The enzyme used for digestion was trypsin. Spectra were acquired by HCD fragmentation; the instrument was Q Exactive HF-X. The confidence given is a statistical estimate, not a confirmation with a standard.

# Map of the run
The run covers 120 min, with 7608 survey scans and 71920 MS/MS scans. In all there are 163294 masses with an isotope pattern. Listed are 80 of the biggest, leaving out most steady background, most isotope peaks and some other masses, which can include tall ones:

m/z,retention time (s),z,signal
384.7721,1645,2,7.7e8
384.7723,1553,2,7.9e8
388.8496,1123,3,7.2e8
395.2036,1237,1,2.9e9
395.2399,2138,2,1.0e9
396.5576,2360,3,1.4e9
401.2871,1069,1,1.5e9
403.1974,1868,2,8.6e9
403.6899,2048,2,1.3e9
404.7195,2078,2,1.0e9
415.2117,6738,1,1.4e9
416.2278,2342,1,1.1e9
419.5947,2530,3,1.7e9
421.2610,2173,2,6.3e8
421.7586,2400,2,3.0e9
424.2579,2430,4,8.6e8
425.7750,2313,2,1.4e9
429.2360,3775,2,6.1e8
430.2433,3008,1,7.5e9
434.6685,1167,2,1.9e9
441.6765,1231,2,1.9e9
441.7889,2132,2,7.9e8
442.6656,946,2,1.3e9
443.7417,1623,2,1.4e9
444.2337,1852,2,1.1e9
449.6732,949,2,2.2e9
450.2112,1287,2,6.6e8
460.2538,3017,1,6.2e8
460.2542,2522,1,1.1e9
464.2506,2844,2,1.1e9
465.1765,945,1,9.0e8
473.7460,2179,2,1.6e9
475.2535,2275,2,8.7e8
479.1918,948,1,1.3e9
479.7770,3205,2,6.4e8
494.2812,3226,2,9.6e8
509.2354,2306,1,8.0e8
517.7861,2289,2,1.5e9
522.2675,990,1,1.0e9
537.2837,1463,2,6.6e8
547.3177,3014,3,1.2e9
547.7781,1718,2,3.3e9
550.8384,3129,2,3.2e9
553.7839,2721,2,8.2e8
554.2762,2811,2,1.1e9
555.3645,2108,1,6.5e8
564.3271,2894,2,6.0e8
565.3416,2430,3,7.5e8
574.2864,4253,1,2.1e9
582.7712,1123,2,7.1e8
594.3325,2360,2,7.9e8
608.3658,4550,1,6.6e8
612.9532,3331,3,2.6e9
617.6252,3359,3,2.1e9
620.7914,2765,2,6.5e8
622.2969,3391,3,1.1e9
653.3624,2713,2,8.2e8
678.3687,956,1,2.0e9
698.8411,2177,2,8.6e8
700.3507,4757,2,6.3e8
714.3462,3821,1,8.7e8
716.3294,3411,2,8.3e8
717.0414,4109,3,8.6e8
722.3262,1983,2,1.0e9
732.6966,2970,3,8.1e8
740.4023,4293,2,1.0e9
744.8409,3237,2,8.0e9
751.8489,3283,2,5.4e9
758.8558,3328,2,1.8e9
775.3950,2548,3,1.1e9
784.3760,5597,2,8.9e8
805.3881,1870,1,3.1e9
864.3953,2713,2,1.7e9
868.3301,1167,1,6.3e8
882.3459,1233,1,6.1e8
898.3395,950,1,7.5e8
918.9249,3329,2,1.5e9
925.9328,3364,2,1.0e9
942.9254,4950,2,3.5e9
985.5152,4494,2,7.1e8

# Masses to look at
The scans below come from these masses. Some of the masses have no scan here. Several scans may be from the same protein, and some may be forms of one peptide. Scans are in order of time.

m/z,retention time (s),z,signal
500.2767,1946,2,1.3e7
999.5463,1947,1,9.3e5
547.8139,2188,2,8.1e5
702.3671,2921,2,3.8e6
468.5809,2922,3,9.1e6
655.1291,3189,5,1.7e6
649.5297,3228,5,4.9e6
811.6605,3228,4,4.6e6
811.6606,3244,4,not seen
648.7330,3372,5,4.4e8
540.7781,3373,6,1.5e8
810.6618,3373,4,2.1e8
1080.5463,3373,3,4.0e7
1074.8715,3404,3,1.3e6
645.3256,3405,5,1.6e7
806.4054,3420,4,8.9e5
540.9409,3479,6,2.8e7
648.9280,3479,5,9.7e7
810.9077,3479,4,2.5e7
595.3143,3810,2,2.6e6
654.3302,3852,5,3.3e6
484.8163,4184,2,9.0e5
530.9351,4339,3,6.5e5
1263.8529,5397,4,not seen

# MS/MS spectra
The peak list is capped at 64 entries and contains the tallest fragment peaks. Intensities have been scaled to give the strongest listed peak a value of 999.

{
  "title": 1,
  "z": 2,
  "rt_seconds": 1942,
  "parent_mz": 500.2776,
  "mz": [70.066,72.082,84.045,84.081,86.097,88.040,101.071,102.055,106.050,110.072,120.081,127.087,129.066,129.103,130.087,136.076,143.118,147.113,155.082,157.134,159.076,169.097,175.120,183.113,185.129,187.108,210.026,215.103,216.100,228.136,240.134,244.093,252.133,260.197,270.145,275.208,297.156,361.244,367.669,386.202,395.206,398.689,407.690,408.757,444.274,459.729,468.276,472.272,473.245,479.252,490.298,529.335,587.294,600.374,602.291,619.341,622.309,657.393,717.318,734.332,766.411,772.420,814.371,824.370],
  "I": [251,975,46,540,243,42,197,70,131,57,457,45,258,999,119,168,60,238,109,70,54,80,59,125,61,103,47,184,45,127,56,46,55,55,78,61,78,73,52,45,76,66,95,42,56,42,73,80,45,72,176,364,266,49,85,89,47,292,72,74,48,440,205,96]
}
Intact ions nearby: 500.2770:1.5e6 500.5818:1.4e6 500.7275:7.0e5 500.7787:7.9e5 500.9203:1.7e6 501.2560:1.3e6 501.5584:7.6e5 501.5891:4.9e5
Best candidate: GAVDGAPATLK (prob. 99%)
Fragment ions: y1-H2O (129.103); immonium V (72.082); immonium K-NH3 (84.081); y8 (772.420); y5 (529.335); y7 (657.393); b2 (129.066); immonium P (70.066); immonium L/I (86.097); y1 (147.113); a2 (101.071); b3 (228.136); y1-NH3 (130.087); internal GAPA (297.156); internal PAT (270.145); y3 (361.244); internal APA (240.134); y2 (260.197); internal PAT-H2O (252.133); y6 (600.374); internal DGA (244.093); immonium D (88.040)
Looks chimeric with: RAPFDM[+15.9949]FEGGTKK (3+, m/z 500.58): y2 (275.208); y5 (490.298); b5 (587.294); y6 (619.341); b6 (734.332); y7 (766.411)

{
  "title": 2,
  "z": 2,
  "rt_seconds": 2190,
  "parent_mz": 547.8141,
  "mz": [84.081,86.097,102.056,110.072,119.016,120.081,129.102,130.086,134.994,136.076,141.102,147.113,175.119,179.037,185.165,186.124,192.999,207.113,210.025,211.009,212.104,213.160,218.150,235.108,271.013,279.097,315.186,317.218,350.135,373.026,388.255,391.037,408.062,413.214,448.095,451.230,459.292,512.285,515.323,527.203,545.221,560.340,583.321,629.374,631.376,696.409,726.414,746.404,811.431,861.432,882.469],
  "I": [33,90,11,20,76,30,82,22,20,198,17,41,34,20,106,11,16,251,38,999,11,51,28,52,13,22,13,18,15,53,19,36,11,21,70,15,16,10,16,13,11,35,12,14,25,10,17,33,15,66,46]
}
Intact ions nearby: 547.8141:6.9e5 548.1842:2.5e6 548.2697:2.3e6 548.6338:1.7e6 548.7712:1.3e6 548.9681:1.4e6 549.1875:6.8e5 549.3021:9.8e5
Best candidate: VLADLAVHEK (prob. 99%)
Fragment ions: a2 (185.165); immonium L/I (86.097); y1-H2O (129.102); b2 (213.160); y8 (882.469); y1 (147.113); immonium K-NH3 (84.081); y1-NH3 (130.086); y3 (413.214); immonium H (110.072); y7 (811.431); y5 (583.321); immonium E (102.056); y6 (696.409); y4 (512.285)

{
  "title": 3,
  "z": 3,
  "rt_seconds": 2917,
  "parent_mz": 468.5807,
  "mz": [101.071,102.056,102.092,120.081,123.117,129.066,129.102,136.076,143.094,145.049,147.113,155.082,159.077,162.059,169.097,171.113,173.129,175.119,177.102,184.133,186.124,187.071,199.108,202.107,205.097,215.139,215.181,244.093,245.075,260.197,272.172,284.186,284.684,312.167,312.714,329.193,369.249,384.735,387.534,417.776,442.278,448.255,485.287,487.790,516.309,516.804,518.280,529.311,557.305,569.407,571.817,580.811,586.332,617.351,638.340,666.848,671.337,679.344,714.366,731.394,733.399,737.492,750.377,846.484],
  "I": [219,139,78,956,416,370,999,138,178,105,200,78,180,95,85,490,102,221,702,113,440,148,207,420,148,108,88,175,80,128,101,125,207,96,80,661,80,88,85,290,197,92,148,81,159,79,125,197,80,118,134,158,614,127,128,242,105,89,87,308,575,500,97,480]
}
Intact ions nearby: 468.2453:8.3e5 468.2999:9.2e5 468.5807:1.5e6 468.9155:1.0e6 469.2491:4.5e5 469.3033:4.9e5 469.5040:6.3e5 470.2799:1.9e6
Best candidate: AGDEGKLFGSIGPR (prob. 99%)
Fragment ions: immonium F (120.081); y3 (329.193); y6 (586.332); y7 (733.399); y8 (846.484); b2 (129.066); y13++ (666.848); y1 (175.119); a2 (101.071); y4 (442.278); y5 (529.311); b3 (244.093); y10++ (516.309); immonium E (102.056); y11-H2O++ (571.817); y12++ (638.340); b7 (671.337); y2 (272.172); y3-NH3 (312.167); y9++ (487.790)

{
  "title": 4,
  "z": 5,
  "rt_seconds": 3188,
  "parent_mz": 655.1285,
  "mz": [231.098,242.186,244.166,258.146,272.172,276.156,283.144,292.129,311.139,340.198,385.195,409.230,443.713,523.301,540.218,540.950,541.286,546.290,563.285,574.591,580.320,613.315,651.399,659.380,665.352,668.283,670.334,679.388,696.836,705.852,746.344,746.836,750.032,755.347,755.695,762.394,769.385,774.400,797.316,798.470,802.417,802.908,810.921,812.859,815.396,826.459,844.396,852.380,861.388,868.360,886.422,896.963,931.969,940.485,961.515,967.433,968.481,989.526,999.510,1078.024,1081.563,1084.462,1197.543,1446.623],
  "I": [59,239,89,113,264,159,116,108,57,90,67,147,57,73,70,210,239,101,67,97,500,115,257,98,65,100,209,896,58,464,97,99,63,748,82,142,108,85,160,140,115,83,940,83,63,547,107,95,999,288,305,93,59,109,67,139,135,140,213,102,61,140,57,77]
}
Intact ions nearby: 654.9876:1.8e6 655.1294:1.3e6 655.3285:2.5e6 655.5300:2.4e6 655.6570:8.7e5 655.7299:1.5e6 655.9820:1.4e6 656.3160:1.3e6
Best candidate: RTPPAGVFYQGW[+31.9898]SATPIANGSLGHDIHHPR (prob. 85%)
Fragment ions: y15++ (810.921); b7 (679.388); b8 (826.459); b6 (580.320); y13++ (705.852); y2 (272.172); y9++ (541.286); y15+++ (540.950); y12++ (670.334); y3 (409.230); y14++ (762.394); b9 (989.526); y8 (968.481); internal FY-CO (283.144); y11++ (613.315); internal GSL (258.146); y18++ (940.485); internal YQ (292.129); y20++ (1078.024); y4 (546.290); y5 (659.380); y17++ (896.963); b7++ (340.198); y6 (774.400); b5 (523.301); y9 (1081.563); y18-NH3++ (931.969); b12++ (696.836); internal FY (311.139)

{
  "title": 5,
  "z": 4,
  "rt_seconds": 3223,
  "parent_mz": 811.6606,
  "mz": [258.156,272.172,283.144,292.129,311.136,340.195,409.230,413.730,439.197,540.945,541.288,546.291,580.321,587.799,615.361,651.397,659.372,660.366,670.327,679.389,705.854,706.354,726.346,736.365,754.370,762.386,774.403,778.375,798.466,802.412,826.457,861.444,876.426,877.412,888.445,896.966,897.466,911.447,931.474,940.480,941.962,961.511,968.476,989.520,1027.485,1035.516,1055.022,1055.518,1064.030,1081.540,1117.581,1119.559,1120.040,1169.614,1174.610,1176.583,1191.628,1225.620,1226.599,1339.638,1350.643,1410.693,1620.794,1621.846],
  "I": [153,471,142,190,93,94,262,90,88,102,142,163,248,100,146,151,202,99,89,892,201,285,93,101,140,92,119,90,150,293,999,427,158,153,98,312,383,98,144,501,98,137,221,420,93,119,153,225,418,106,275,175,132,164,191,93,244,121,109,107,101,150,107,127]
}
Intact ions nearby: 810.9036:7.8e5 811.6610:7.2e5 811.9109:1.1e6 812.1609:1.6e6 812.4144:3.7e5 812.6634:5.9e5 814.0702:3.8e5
Against scan 4, this peptide measures about 27.99 Da lighter. Recurring here: scan 4's y8, y9++, y12++, y13++, y14++, y15+++, y17++ and y18++. Shifted by that mass, divided by the ion's charge: scan 4's y20++ to 1064.030.
Best candidate: RTPPAGVFYQGW[+3.9949]SATPIANGSLGHDIHHPR (prob. 90%)
Fragment ions: b8 (826.457); b7 (679.389); y18++ (940.480); y2 (272.172); y16++ (861.444); b9 (989.520); y20++ (1064.030); y17++ isotope (897.466); y17++ (896.966); y15-NH3++ (802.412); y13++ isotope (706.354); b10 (1117.581); y3 (409.230); b6 (580.321); y20-NH3++ (1055.518); y8 (968.476); y5 (659.372); y13++ (705.854); b11 (1174.610); internal YQ (292.129); y21-NH3++ (1119.559); y4 (546.291); b2 (258.156); y20-H2O++ (1055.022); a7 (651.397); a8 (798.466); y13 (1410.693); y26+++ (931.474); y9++ (541.288); internal FY-CO (283.144); y11 (1225.620); y6 (774.403); y19++ (1035.516); b24-H2O++ (1226.599); y12 (1339.638); y15+++ (540.945); b11++ (587.799); y17-NH3++ (888.445); y7 (911.447); b7++ (340.195); internal FY (311.136); b13++ (726.346); y14++ (762.386); b8++ (413.730); y12++ (670.327); internal FYQ (439.197)

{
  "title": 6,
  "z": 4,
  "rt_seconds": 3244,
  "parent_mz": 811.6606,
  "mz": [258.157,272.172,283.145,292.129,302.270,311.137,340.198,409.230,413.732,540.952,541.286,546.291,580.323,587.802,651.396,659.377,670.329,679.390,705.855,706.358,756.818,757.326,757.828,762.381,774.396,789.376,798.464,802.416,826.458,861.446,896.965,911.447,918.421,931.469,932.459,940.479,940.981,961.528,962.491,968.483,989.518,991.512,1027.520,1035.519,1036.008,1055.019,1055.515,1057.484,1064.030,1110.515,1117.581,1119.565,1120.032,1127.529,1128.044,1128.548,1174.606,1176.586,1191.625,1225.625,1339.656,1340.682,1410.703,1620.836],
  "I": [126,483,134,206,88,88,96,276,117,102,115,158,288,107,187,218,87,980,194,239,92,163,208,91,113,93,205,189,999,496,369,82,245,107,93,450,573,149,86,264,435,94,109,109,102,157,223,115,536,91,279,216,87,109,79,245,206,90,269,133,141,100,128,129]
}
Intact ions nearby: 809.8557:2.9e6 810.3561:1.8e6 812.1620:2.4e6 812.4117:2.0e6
The same precursor as scan 5 and at about the same time. Recurring here: scan 5's y13++, y15+++, y16++, y17++, y18++, y19++, y20++ and y26+++.
Best candidate: RTPPAGVFYQGW[+3.9949]SATPIANGSLGHDIHHPR (prob. 90%)
Fragment ions: b8 (826.458); b7 (679.390); y18++ isotope (940.981); y20++ (1064.030); y16++ (861.446); y2 (272.172); y18++ (940.479); b9 (989.518); y17++ (896.965); b6 (580.323); b10 (1117.581); y3 (409.230); y8 (968.483); y13++ isotope (706.358); y20-NH3++ (1055.515); y5 (659.377); b11 (1174.606); internal YQ (292.129); a8 (798.464); y13++ (705.855); y15-NH3++ (802.416); a7 (651.396); y4 (546.291); y20-H2O++ (1055.019); a9 (961.528); y12 (1339.656); internal FY-CO (283.145); y11 (1225.625); y15 (1620.836); y13 (1410.703); b2 (258.157); b8++ (413.732); y9++ (541.286); y6 (774.396); y19++ (1035.519); y26+++ (931.469); b11++ (587.802); y15+++ (540.952); b26-H2O++ (1340.682); b7++ (340.198); internal FY (311.137); y12++ (670.329); y21++ (1128.044)

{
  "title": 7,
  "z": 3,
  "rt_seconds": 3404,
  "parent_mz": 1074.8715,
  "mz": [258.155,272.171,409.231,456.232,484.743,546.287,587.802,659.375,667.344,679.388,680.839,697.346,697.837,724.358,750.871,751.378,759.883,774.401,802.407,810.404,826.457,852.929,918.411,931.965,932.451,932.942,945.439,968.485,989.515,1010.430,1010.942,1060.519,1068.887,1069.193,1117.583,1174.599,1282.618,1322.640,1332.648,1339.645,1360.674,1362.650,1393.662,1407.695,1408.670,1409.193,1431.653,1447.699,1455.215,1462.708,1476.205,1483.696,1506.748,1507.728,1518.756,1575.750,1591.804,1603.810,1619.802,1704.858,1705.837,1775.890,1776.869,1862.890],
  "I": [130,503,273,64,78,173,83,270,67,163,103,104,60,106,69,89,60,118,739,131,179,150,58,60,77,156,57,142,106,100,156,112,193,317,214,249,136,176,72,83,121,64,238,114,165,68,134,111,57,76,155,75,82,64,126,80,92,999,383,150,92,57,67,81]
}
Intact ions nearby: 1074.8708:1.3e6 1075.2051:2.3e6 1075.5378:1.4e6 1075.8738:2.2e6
Against scan 5, this peptide measures about 21.02 Da lighter. Recurring here: scan 5's b11, b11++, y2, y3, y4, y5, y6 and y8.
Best candidate: RTPPAGVFYQGWSATPIAN[-17.0265]GSLGHDIHHPR (prob. 70%)
Fragment ions: y15 (1603.810); y15++ (802.407); y2 (272.171); b15 (1619.802); parent-NH3+++ (1069.193); y3 (409.231); y5 (659.375); b11 (1174.599); y13 (1393.662); b10 (1117.583); b8 (826.457); y12 (1322.640); y4 (546.287); b7 (679.388); b28++ (1476.205); y16++ (852.929); y16 (1704.858); y8 (968.485); b25++ (1282.618); b15++ (810.404); b2 (258.155); b14 (1518.756); b12 (1360.674); y6 (774.401); b27++ (1407.695); b13 (1447.699); b13++ (724.358); b9 (989.515); y13++ (697.346); b12++ (680.839); a15 (1591.804); b14-H2O++ isotope (751.378); b11++ (587.802); y14 (1506.748); y8++ (484.743); b14-H2O++ (750.871); y7++ (456.232); b14++ (759.883); y18++ (931.965); y17 (1775.890)

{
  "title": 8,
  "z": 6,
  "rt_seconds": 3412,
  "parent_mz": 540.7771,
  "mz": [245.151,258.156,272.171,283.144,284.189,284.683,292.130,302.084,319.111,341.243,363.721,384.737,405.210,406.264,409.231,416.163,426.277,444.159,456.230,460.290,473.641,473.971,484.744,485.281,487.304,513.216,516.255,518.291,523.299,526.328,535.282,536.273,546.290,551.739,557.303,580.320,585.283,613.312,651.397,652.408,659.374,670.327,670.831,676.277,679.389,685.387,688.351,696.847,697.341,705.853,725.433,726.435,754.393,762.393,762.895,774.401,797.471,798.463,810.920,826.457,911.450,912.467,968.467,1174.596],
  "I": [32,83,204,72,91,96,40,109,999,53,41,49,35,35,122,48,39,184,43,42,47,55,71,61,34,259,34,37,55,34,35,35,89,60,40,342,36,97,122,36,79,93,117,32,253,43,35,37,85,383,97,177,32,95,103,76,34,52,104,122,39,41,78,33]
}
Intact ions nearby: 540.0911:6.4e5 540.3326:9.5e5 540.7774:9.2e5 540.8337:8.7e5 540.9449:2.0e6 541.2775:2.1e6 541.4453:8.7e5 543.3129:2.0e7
Relative to scan 5, this peptide measures about 3.99 Da lighter. Shared peaks include that scan's b11, y2, y3, y4, y5, y6, y13++ and y14++.
Best candidate: RTPPAGVFYQGWSATPIANGSLGHDIHHPR (prob. 99%)
Fragment ions: y13++ (705.853); b6 (580.320); b7 (679.389); y2 (272.171); b8 (826.457); a7 (651.397); y3 (409.231); y15++ (810.920); y14++ isotope (762.895); y11++ (613.312); y14++ (762.393); y4 (546.290); y13-NH3++ (697.341); b2 (258.156); y5 (659.374); y6 (774.401); y8++ (484.744); b5 (523.299); a8 (798.463); y7++ (456.230); internal YQ (292.130); y13-H2O++ (696.847); b11 (1174.596)

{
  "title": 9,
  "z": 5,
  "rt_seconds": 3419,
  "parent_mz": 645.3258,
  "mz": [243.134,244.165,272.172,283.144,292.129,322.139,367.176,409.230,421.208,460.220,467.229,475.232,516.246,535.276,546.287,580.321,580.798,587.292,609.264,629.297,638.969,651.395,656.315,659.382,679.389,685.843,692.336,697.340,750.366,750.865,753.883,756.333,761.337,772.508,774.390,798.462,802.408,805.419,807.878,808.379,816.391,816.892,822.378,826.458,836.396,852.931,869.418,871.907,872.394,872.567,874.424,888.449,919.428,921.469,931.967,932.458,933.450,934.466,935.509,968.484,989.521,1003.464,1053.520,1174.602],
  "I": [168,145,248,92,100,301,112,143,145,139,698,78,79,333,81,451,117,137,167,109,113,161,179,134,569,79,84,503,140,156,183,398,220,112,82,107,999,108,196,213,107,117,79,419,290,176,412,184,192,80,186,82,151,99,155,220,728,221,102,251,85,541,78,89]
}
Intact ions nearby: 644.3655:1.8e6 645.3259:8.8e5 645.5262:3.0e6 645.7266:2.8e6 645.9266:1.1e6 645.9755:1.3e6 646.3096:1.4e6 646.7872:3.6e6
Relative to scan 8, this peptide measures about 17.03 Da lighter. The peaks in common include that scan's b6, b7, b8, b11, y2, y3 and y4. Shifted by that mass, divided by the ion's charge: that scan's y13++ to 697.340, y14++ to 753.883, y15++ to 802.408.
Best candidate: RTPPAGVFYQGWSATPIAN[-17.0265]GSLGHDIHHPR (prob. 70%)
Fragment ions: y15++ (802.408); internal GVFY (467.229); b7 (679.389); y13++ (697.340); b6 (580.321); b8 (826.458); y15+++ (535.276); y8 (968.484); y2 (272.172); y14++ (753.883); y16++ (852.931); a7 (651.395); b14-H2O++ (750.865); y18++ (931.967); y3 (409.230); a8 (798.462); b11 (1174.602); b9 (989.521); y17++ (888.449); y4 (546.287); y20++ (1053.520)

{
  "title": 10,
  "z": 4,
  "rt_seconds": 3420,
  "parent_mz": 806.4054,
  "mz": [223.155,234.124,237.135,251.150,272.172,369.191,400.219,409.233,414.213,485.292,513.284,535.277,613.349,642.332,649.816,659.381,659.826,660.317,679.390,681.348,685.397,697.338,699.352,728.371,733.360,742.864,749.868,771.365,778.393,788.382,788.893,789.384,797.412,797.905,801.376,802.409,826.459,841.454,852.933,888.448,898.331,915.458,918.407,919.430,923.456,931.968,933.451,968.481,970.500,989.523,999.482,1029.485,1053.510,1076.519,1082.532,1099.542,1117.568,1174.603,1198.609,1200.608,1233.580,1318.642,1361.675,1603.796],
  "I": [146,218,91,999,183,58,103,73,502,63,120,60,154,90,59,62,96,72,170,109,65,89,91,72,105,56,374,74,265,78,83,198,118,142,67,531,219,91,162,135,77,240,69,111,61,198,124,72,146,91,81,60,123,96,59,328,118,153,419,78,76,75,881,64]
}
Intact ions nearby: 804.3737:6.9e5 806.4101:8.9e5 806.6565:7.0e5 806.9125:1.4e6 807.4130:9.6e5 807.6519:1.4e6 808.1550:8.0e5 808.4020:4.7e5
Against scan 8, the neutral mass is about 17.03 Da lighter. Shared peaks include that scan's b7, b8, b11, y2, y3 and y5. Moved by the same mass, divided by the ion's charge: scan 8's y13++ to 697.338, y15++ to 802.409.
Best candidate: RTPPAGVFYQGWSATPIAN[-17.0265]GSLGHDIHHPR (prob. 70%)
Fragment ions: y15++ (802.409); b17++ (915.458); b8 (826.459); y18++ (931.968); y2 (272.172); b7 (679.390); y16++ (852.933); b11 (1174.603); y17++ (888.448); y20++ (1053.510); b10 (1117.568); b9 (989.523); y13++ (697.338); b19++ (999.482); y3 (409.233); y8 (968.481); y15 (1603.796); y5 (659.381); y18-NH3++ (923.456); y15+++ (535.277)

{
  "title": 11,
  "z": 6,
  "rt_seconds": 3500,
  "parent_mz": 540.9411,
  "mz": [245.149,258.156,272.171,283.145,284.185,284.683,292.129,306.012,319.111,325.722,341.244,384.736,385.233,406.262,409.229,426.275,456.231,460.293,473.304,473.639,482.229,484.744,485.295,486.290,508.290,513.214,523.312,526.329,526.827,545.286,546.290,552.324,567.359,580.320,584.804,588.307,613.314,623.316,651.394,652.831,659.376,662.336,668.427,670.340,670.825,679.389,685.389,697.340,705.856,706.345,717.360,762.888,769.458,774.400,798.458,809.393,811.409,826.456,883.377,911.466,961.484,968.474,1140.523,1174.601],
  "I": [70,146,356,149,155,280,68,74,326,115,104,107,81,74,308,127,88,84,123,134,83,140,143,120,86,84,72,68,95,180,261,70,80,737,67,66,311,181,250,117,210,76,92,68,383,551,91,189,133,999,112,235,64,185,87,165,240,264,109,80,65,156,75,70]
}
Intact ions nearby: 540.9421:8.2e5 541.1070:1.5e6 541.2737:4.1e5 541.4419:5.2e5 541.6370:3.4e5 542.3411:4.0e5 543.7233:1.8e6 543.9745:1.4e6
Against scan 8, this peptide measures about 0.98 Da heavier. Shared peaks include that scan's y2, y3, y4, y5, y6, y7++, y8++ and y11++. Moved by the same mass, divided by the ion's charge: that scan's y13++ to 706.345, y14++ to 762.888, y15++ to 811.409.
Best candidate: RTPPAGVFYQGWSATPIAN[+0.9840]GSLGHDIHHPR (prob. 98%)
Fragment ions: y13++ (706.345); b6 (580.320); b7 (679.389); y12++ (670.825); y2 (272.171); y11++ (613.314); y3 (409.229); b8 (826.456); y4 (546.290); a7 (651.394); y15++ (811.409); y14++ (762.888); y5 (659.376); y13-H2O++ (697.340); y6 (774.400); y8 (968.474); b2 (258.156); y8++ (484.744); y7++ (456.231); a8 (798.458); y7 (911.466); b11 (1174.601); a6 (552.324); internal YQ (292.129); y10++ (584.804)

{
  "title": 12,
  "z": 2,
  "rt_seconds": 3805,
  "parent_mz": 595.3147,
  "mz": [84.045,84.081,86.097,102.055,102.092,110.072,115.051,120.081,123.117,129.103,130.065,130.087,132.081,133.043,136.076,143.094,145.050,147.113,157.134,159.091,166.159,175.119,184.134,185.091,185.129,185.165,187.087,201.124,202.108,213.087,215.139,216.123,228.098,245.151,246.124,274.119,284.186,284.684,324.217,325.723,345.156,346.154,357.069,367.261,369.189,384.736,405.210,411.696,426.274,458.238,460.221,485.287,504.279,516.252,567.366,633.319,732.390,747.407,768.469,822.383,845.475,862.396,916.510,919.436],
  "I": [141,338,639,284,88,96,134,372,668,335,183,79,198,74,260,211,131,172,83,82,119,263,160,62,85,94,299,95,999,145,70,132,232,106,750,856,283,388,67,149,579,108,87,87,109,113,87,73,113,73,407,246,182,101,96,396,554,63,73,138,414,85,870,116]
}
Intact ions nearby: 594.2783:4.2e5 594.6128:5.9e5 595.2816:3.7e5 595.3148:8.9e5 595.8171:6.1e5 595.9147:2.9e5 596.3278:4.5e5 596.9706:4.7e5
Best candidate: SWALVEVTER (prob. 99%)
Fragment ions: y8 (916.510); b2 (274.119); a2 (246.124); immonium L/I (86.097); b3 (345.156); y6 (732.390); y7 (845.475); y5 (633.319); immonium E (102.055); y1 (175.119); y4 (504.279); immonium E-H2O (84.045); y3 (405.210); immonium W (159.091); b4 (458.238)

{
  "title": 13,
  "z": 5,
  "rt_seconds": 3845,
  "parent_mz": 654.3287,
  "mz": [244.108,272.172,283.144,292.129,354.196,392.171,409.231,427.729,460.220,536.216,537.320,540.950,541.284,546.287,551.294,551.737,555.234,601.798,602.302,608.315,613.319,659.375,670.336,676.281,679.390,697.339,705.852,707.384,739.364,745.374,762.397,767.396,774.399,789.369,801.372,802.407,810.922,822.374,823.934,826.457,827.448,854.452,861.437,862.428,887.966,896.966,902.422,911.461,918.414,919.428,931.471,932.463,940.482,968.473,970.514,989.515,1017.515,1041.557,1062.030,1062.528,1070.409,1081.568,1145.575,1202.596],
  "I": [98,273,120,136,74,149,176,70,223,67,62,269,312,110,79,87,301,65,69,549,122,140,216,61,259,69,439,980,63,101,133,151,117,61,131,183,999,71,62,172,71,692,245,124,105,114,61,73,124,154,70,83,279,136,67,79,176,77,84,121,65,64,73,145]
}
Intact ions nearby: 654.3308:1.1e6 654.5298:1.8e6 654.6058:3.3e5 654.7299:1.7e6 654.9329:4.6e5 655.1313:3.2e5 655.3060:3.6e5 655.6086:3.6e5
Against scan 8, this peptide measures about 27.99 Da heavier. Shared peaks include scan 8's y3, y4, y5, y6, y11++, y13++, y14++ and y15++. Shifted by that mass: that scan's b5 to 551.294, b6 to 608.315, b7 to 707.384, b8 to 854.452, b11 to 1202.596.
Best candidate: [+27.9949]-RTPPAGVFYQGWSATPIANGSLGHDIHHPR (prob. 75%)
Fragment ions: y15++ (810.922); b7 (707.384); b8 (854.452); b6 (608.315); y13++ (705.852); y9++ (541.284); y18++ (940.482); y2 (272.172); y15+++ (540.950); a7 (679.390); y16++ (861.437); y12++ (670.336); y15-NH3++ (802.407); y3 (409.231); b9 (1017.515); a8 (826.457); b11 (1202.596); y5 (659.375); y8 (968.473); internal YQ (292.129); y14++ (762.397); y11++ (613.319); y20++ isotope (1062.528); y6 (774.399); y17++ (896.966); y4 (546.287); y17-H2O++ (887.966); internal GW (244.108); y20++ (1062.030); a9 (989.515); b5 (551.294); b7++ (354.196); b10 (1145.575); y7 (911.461); b8++ (427.729); y18-H2O++ (931.471); b11++ isotope (602.302); y13-NH3++ (697.339); b11++ (601.798); y9 (1081.568)

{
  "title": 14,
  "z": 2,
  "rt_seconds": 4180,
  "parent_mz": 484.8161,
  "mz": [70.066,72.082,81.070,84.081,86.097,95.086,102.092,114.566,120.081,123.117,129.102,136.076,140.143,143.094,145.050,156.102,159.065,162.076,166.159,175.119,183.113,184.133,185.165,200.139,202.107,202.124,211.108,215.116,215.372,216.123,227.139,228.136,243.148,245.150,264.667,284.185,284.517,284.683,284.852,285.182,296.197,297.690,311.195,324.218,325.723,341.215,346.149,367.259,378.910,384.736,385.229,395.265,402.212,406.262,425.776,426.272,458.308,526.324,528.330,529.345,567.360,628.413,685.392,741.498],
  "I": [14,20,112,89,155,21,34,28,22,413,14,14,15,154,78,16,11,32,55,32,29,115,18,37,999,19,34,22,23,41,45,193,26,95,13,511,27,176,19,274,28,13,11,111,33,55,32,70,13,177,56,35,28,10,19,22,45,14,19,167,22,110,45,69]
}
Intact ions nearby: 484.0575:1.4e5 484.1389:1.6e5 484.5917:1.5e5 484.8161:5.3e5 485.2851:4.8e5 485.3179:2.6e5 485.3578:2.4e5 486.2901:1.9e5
Best candidate: LNLVAGLIR (prob. 99%)
Fragment ions: b2 (228.136); y5 (529.345); immonium L/I (86.097); y6 (628.413); y7 (741.498); b3 (341.215); y4 (458.308); a2 (200.139); b2-NH3 (211.108); y1 (175.119); immonium V (72.082)

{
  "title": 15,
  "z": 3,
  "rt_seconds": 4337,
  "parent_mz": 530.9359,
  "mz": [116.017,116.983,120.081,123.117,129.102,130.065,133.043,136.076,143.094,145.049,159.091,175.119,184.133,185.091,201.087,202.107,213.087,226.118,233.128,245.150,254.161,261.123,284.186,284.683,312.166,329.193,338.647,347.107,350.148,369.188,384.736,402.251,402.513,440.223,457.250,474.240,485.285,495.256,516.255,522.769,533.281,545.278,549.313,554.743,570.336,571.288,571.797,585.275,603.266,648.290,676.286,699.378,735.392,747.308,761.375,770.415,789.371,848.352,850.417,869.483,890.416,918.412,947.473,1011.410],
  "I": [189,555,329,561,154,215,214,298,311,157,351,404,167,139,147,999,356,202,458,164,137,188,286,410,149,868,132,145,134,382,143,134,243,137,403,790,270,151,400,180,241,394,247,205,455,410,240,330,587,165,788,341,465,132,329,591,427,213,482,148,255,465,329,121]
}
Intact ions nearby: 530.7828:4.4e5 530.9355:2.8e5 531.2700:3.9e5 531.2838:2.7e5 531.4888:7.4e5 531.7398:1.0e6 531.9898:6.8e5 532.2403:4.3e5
Best candidate: GSVEYWVAEIQPGR (prob. 99%)
Fragment ions: y3 (329.193); y7 (770.415); y5 (570.336); y1 (175.119); y4 (457.250); immonium W (159.091); y6 (699.378); immonium Y (136.076); b3-H2O (226.118); y3-NH3 (312.166); y8 (869.483); y4-NH3 (440.223)
Looks chimeric with: IPDWFLNR (2+, m/z 530.78): y4 (549.313); y5 (735.392); y6 (850.417); y7 (947.473)

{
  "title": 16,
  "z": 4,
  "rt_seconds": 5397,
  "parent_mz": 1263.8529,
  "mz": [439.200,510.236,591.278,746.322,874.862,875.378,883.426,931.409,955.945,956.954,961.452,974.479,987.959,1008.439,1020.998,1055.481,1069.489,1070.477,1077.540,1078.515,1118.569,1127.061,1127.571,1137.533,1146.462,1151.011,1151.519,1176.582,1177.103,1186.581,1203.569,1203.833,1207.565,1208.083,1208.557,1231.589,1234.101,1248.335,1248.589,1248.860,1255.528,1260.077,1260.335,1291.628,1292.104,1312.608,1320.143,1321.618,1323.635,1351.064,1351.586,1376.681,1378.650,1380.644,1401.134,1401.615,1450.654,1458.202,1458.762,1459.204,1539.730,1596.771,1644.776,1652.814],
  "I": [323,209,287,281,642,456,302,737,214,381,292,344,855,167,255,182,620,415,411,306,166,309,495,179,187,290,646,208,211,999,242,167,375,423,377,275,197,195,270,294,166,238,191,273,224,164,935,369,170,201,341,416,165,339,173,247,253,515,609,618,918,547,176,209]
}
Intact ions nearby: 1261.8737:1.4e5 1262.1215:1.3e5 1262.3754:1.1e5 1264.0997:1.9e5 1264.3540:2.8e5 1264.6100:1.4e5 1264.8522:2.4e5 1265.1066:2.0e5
Best candidate: no peptide assigned

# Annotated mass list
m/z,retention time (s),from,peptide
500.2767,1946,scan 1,GAVDGAPATLK
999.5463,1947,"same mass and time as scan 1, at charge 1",GAVDGAPATLK
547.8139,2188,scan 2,VLADLAVHEK
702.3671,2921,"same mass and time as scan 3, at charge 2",AGDEGKLFGSIGPR
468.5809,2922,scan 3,AGDEGKLFGSIGPR
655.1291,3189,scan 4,RTPPAGVFYQGW[+31.9898]SATPIANGSLGHDIHHPR
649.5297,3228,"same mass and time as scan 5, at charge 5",RTPPAGVFYQGW[+3.9949]SATPIANGSLGHDIHHPR
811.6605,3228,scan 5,RTPPAGVFYQGW[+3.9949]SATPIANGSLGHDIHHPR
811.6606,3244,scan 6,RTPPAGVFYQGW[+3.9949]SATPIANGSLGHDIHHPR
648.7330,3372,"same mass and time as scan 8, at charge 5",RTPPAGVFYQGWSATPIANGSLGHDIHHPR
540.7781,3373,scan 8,RTPPAGVFYQGWSATPIANGSLGHDIHHPR
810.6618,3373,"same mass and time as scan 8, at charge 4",RTPPAGVFYQGWSATPIANGSLGHDIHHPR
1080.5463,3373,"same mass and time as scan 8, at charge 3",RTPPAGVFYQGWSATPIANGSLGHDIHHPR
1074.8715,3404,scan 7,RTPPAGVFYQGWSATPIAN[-17.0265]GSLGHDIHHPR (uncertain)
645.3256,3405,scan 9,RTPPAGVFYQGWSATPIAN[-17.0265]GSLGHDIHHPR (uncertain)
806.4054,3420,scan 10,RTPPAGVFYQGWSATPIAN[-17.0265]GSLGHDIHHPR (uncertain)
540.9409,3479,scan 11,RTPPAGVFYQGWSATPIAN[+0.9840]GSLGHDIHHPR
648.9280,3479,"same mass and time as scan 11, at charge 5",RTPPAGVFYQGWSATPIAN[+0.9840]GSLGHDIHHPR
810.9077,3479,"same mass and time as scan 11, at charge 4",RTPPAGVFYQGWSATPIAN[+0.9840]GSLGHDIHHPR
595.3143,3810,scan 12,SWALVEVTER
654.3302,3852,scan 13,[+27.9949]-RTPPAGVFYQGWSATPIANGSLGHDIHHPR (uncertain)
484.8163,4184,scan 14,LNLVAGLIR
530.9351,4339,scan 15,GSVEYWVAEIQPGR
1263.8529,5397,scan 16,not assigned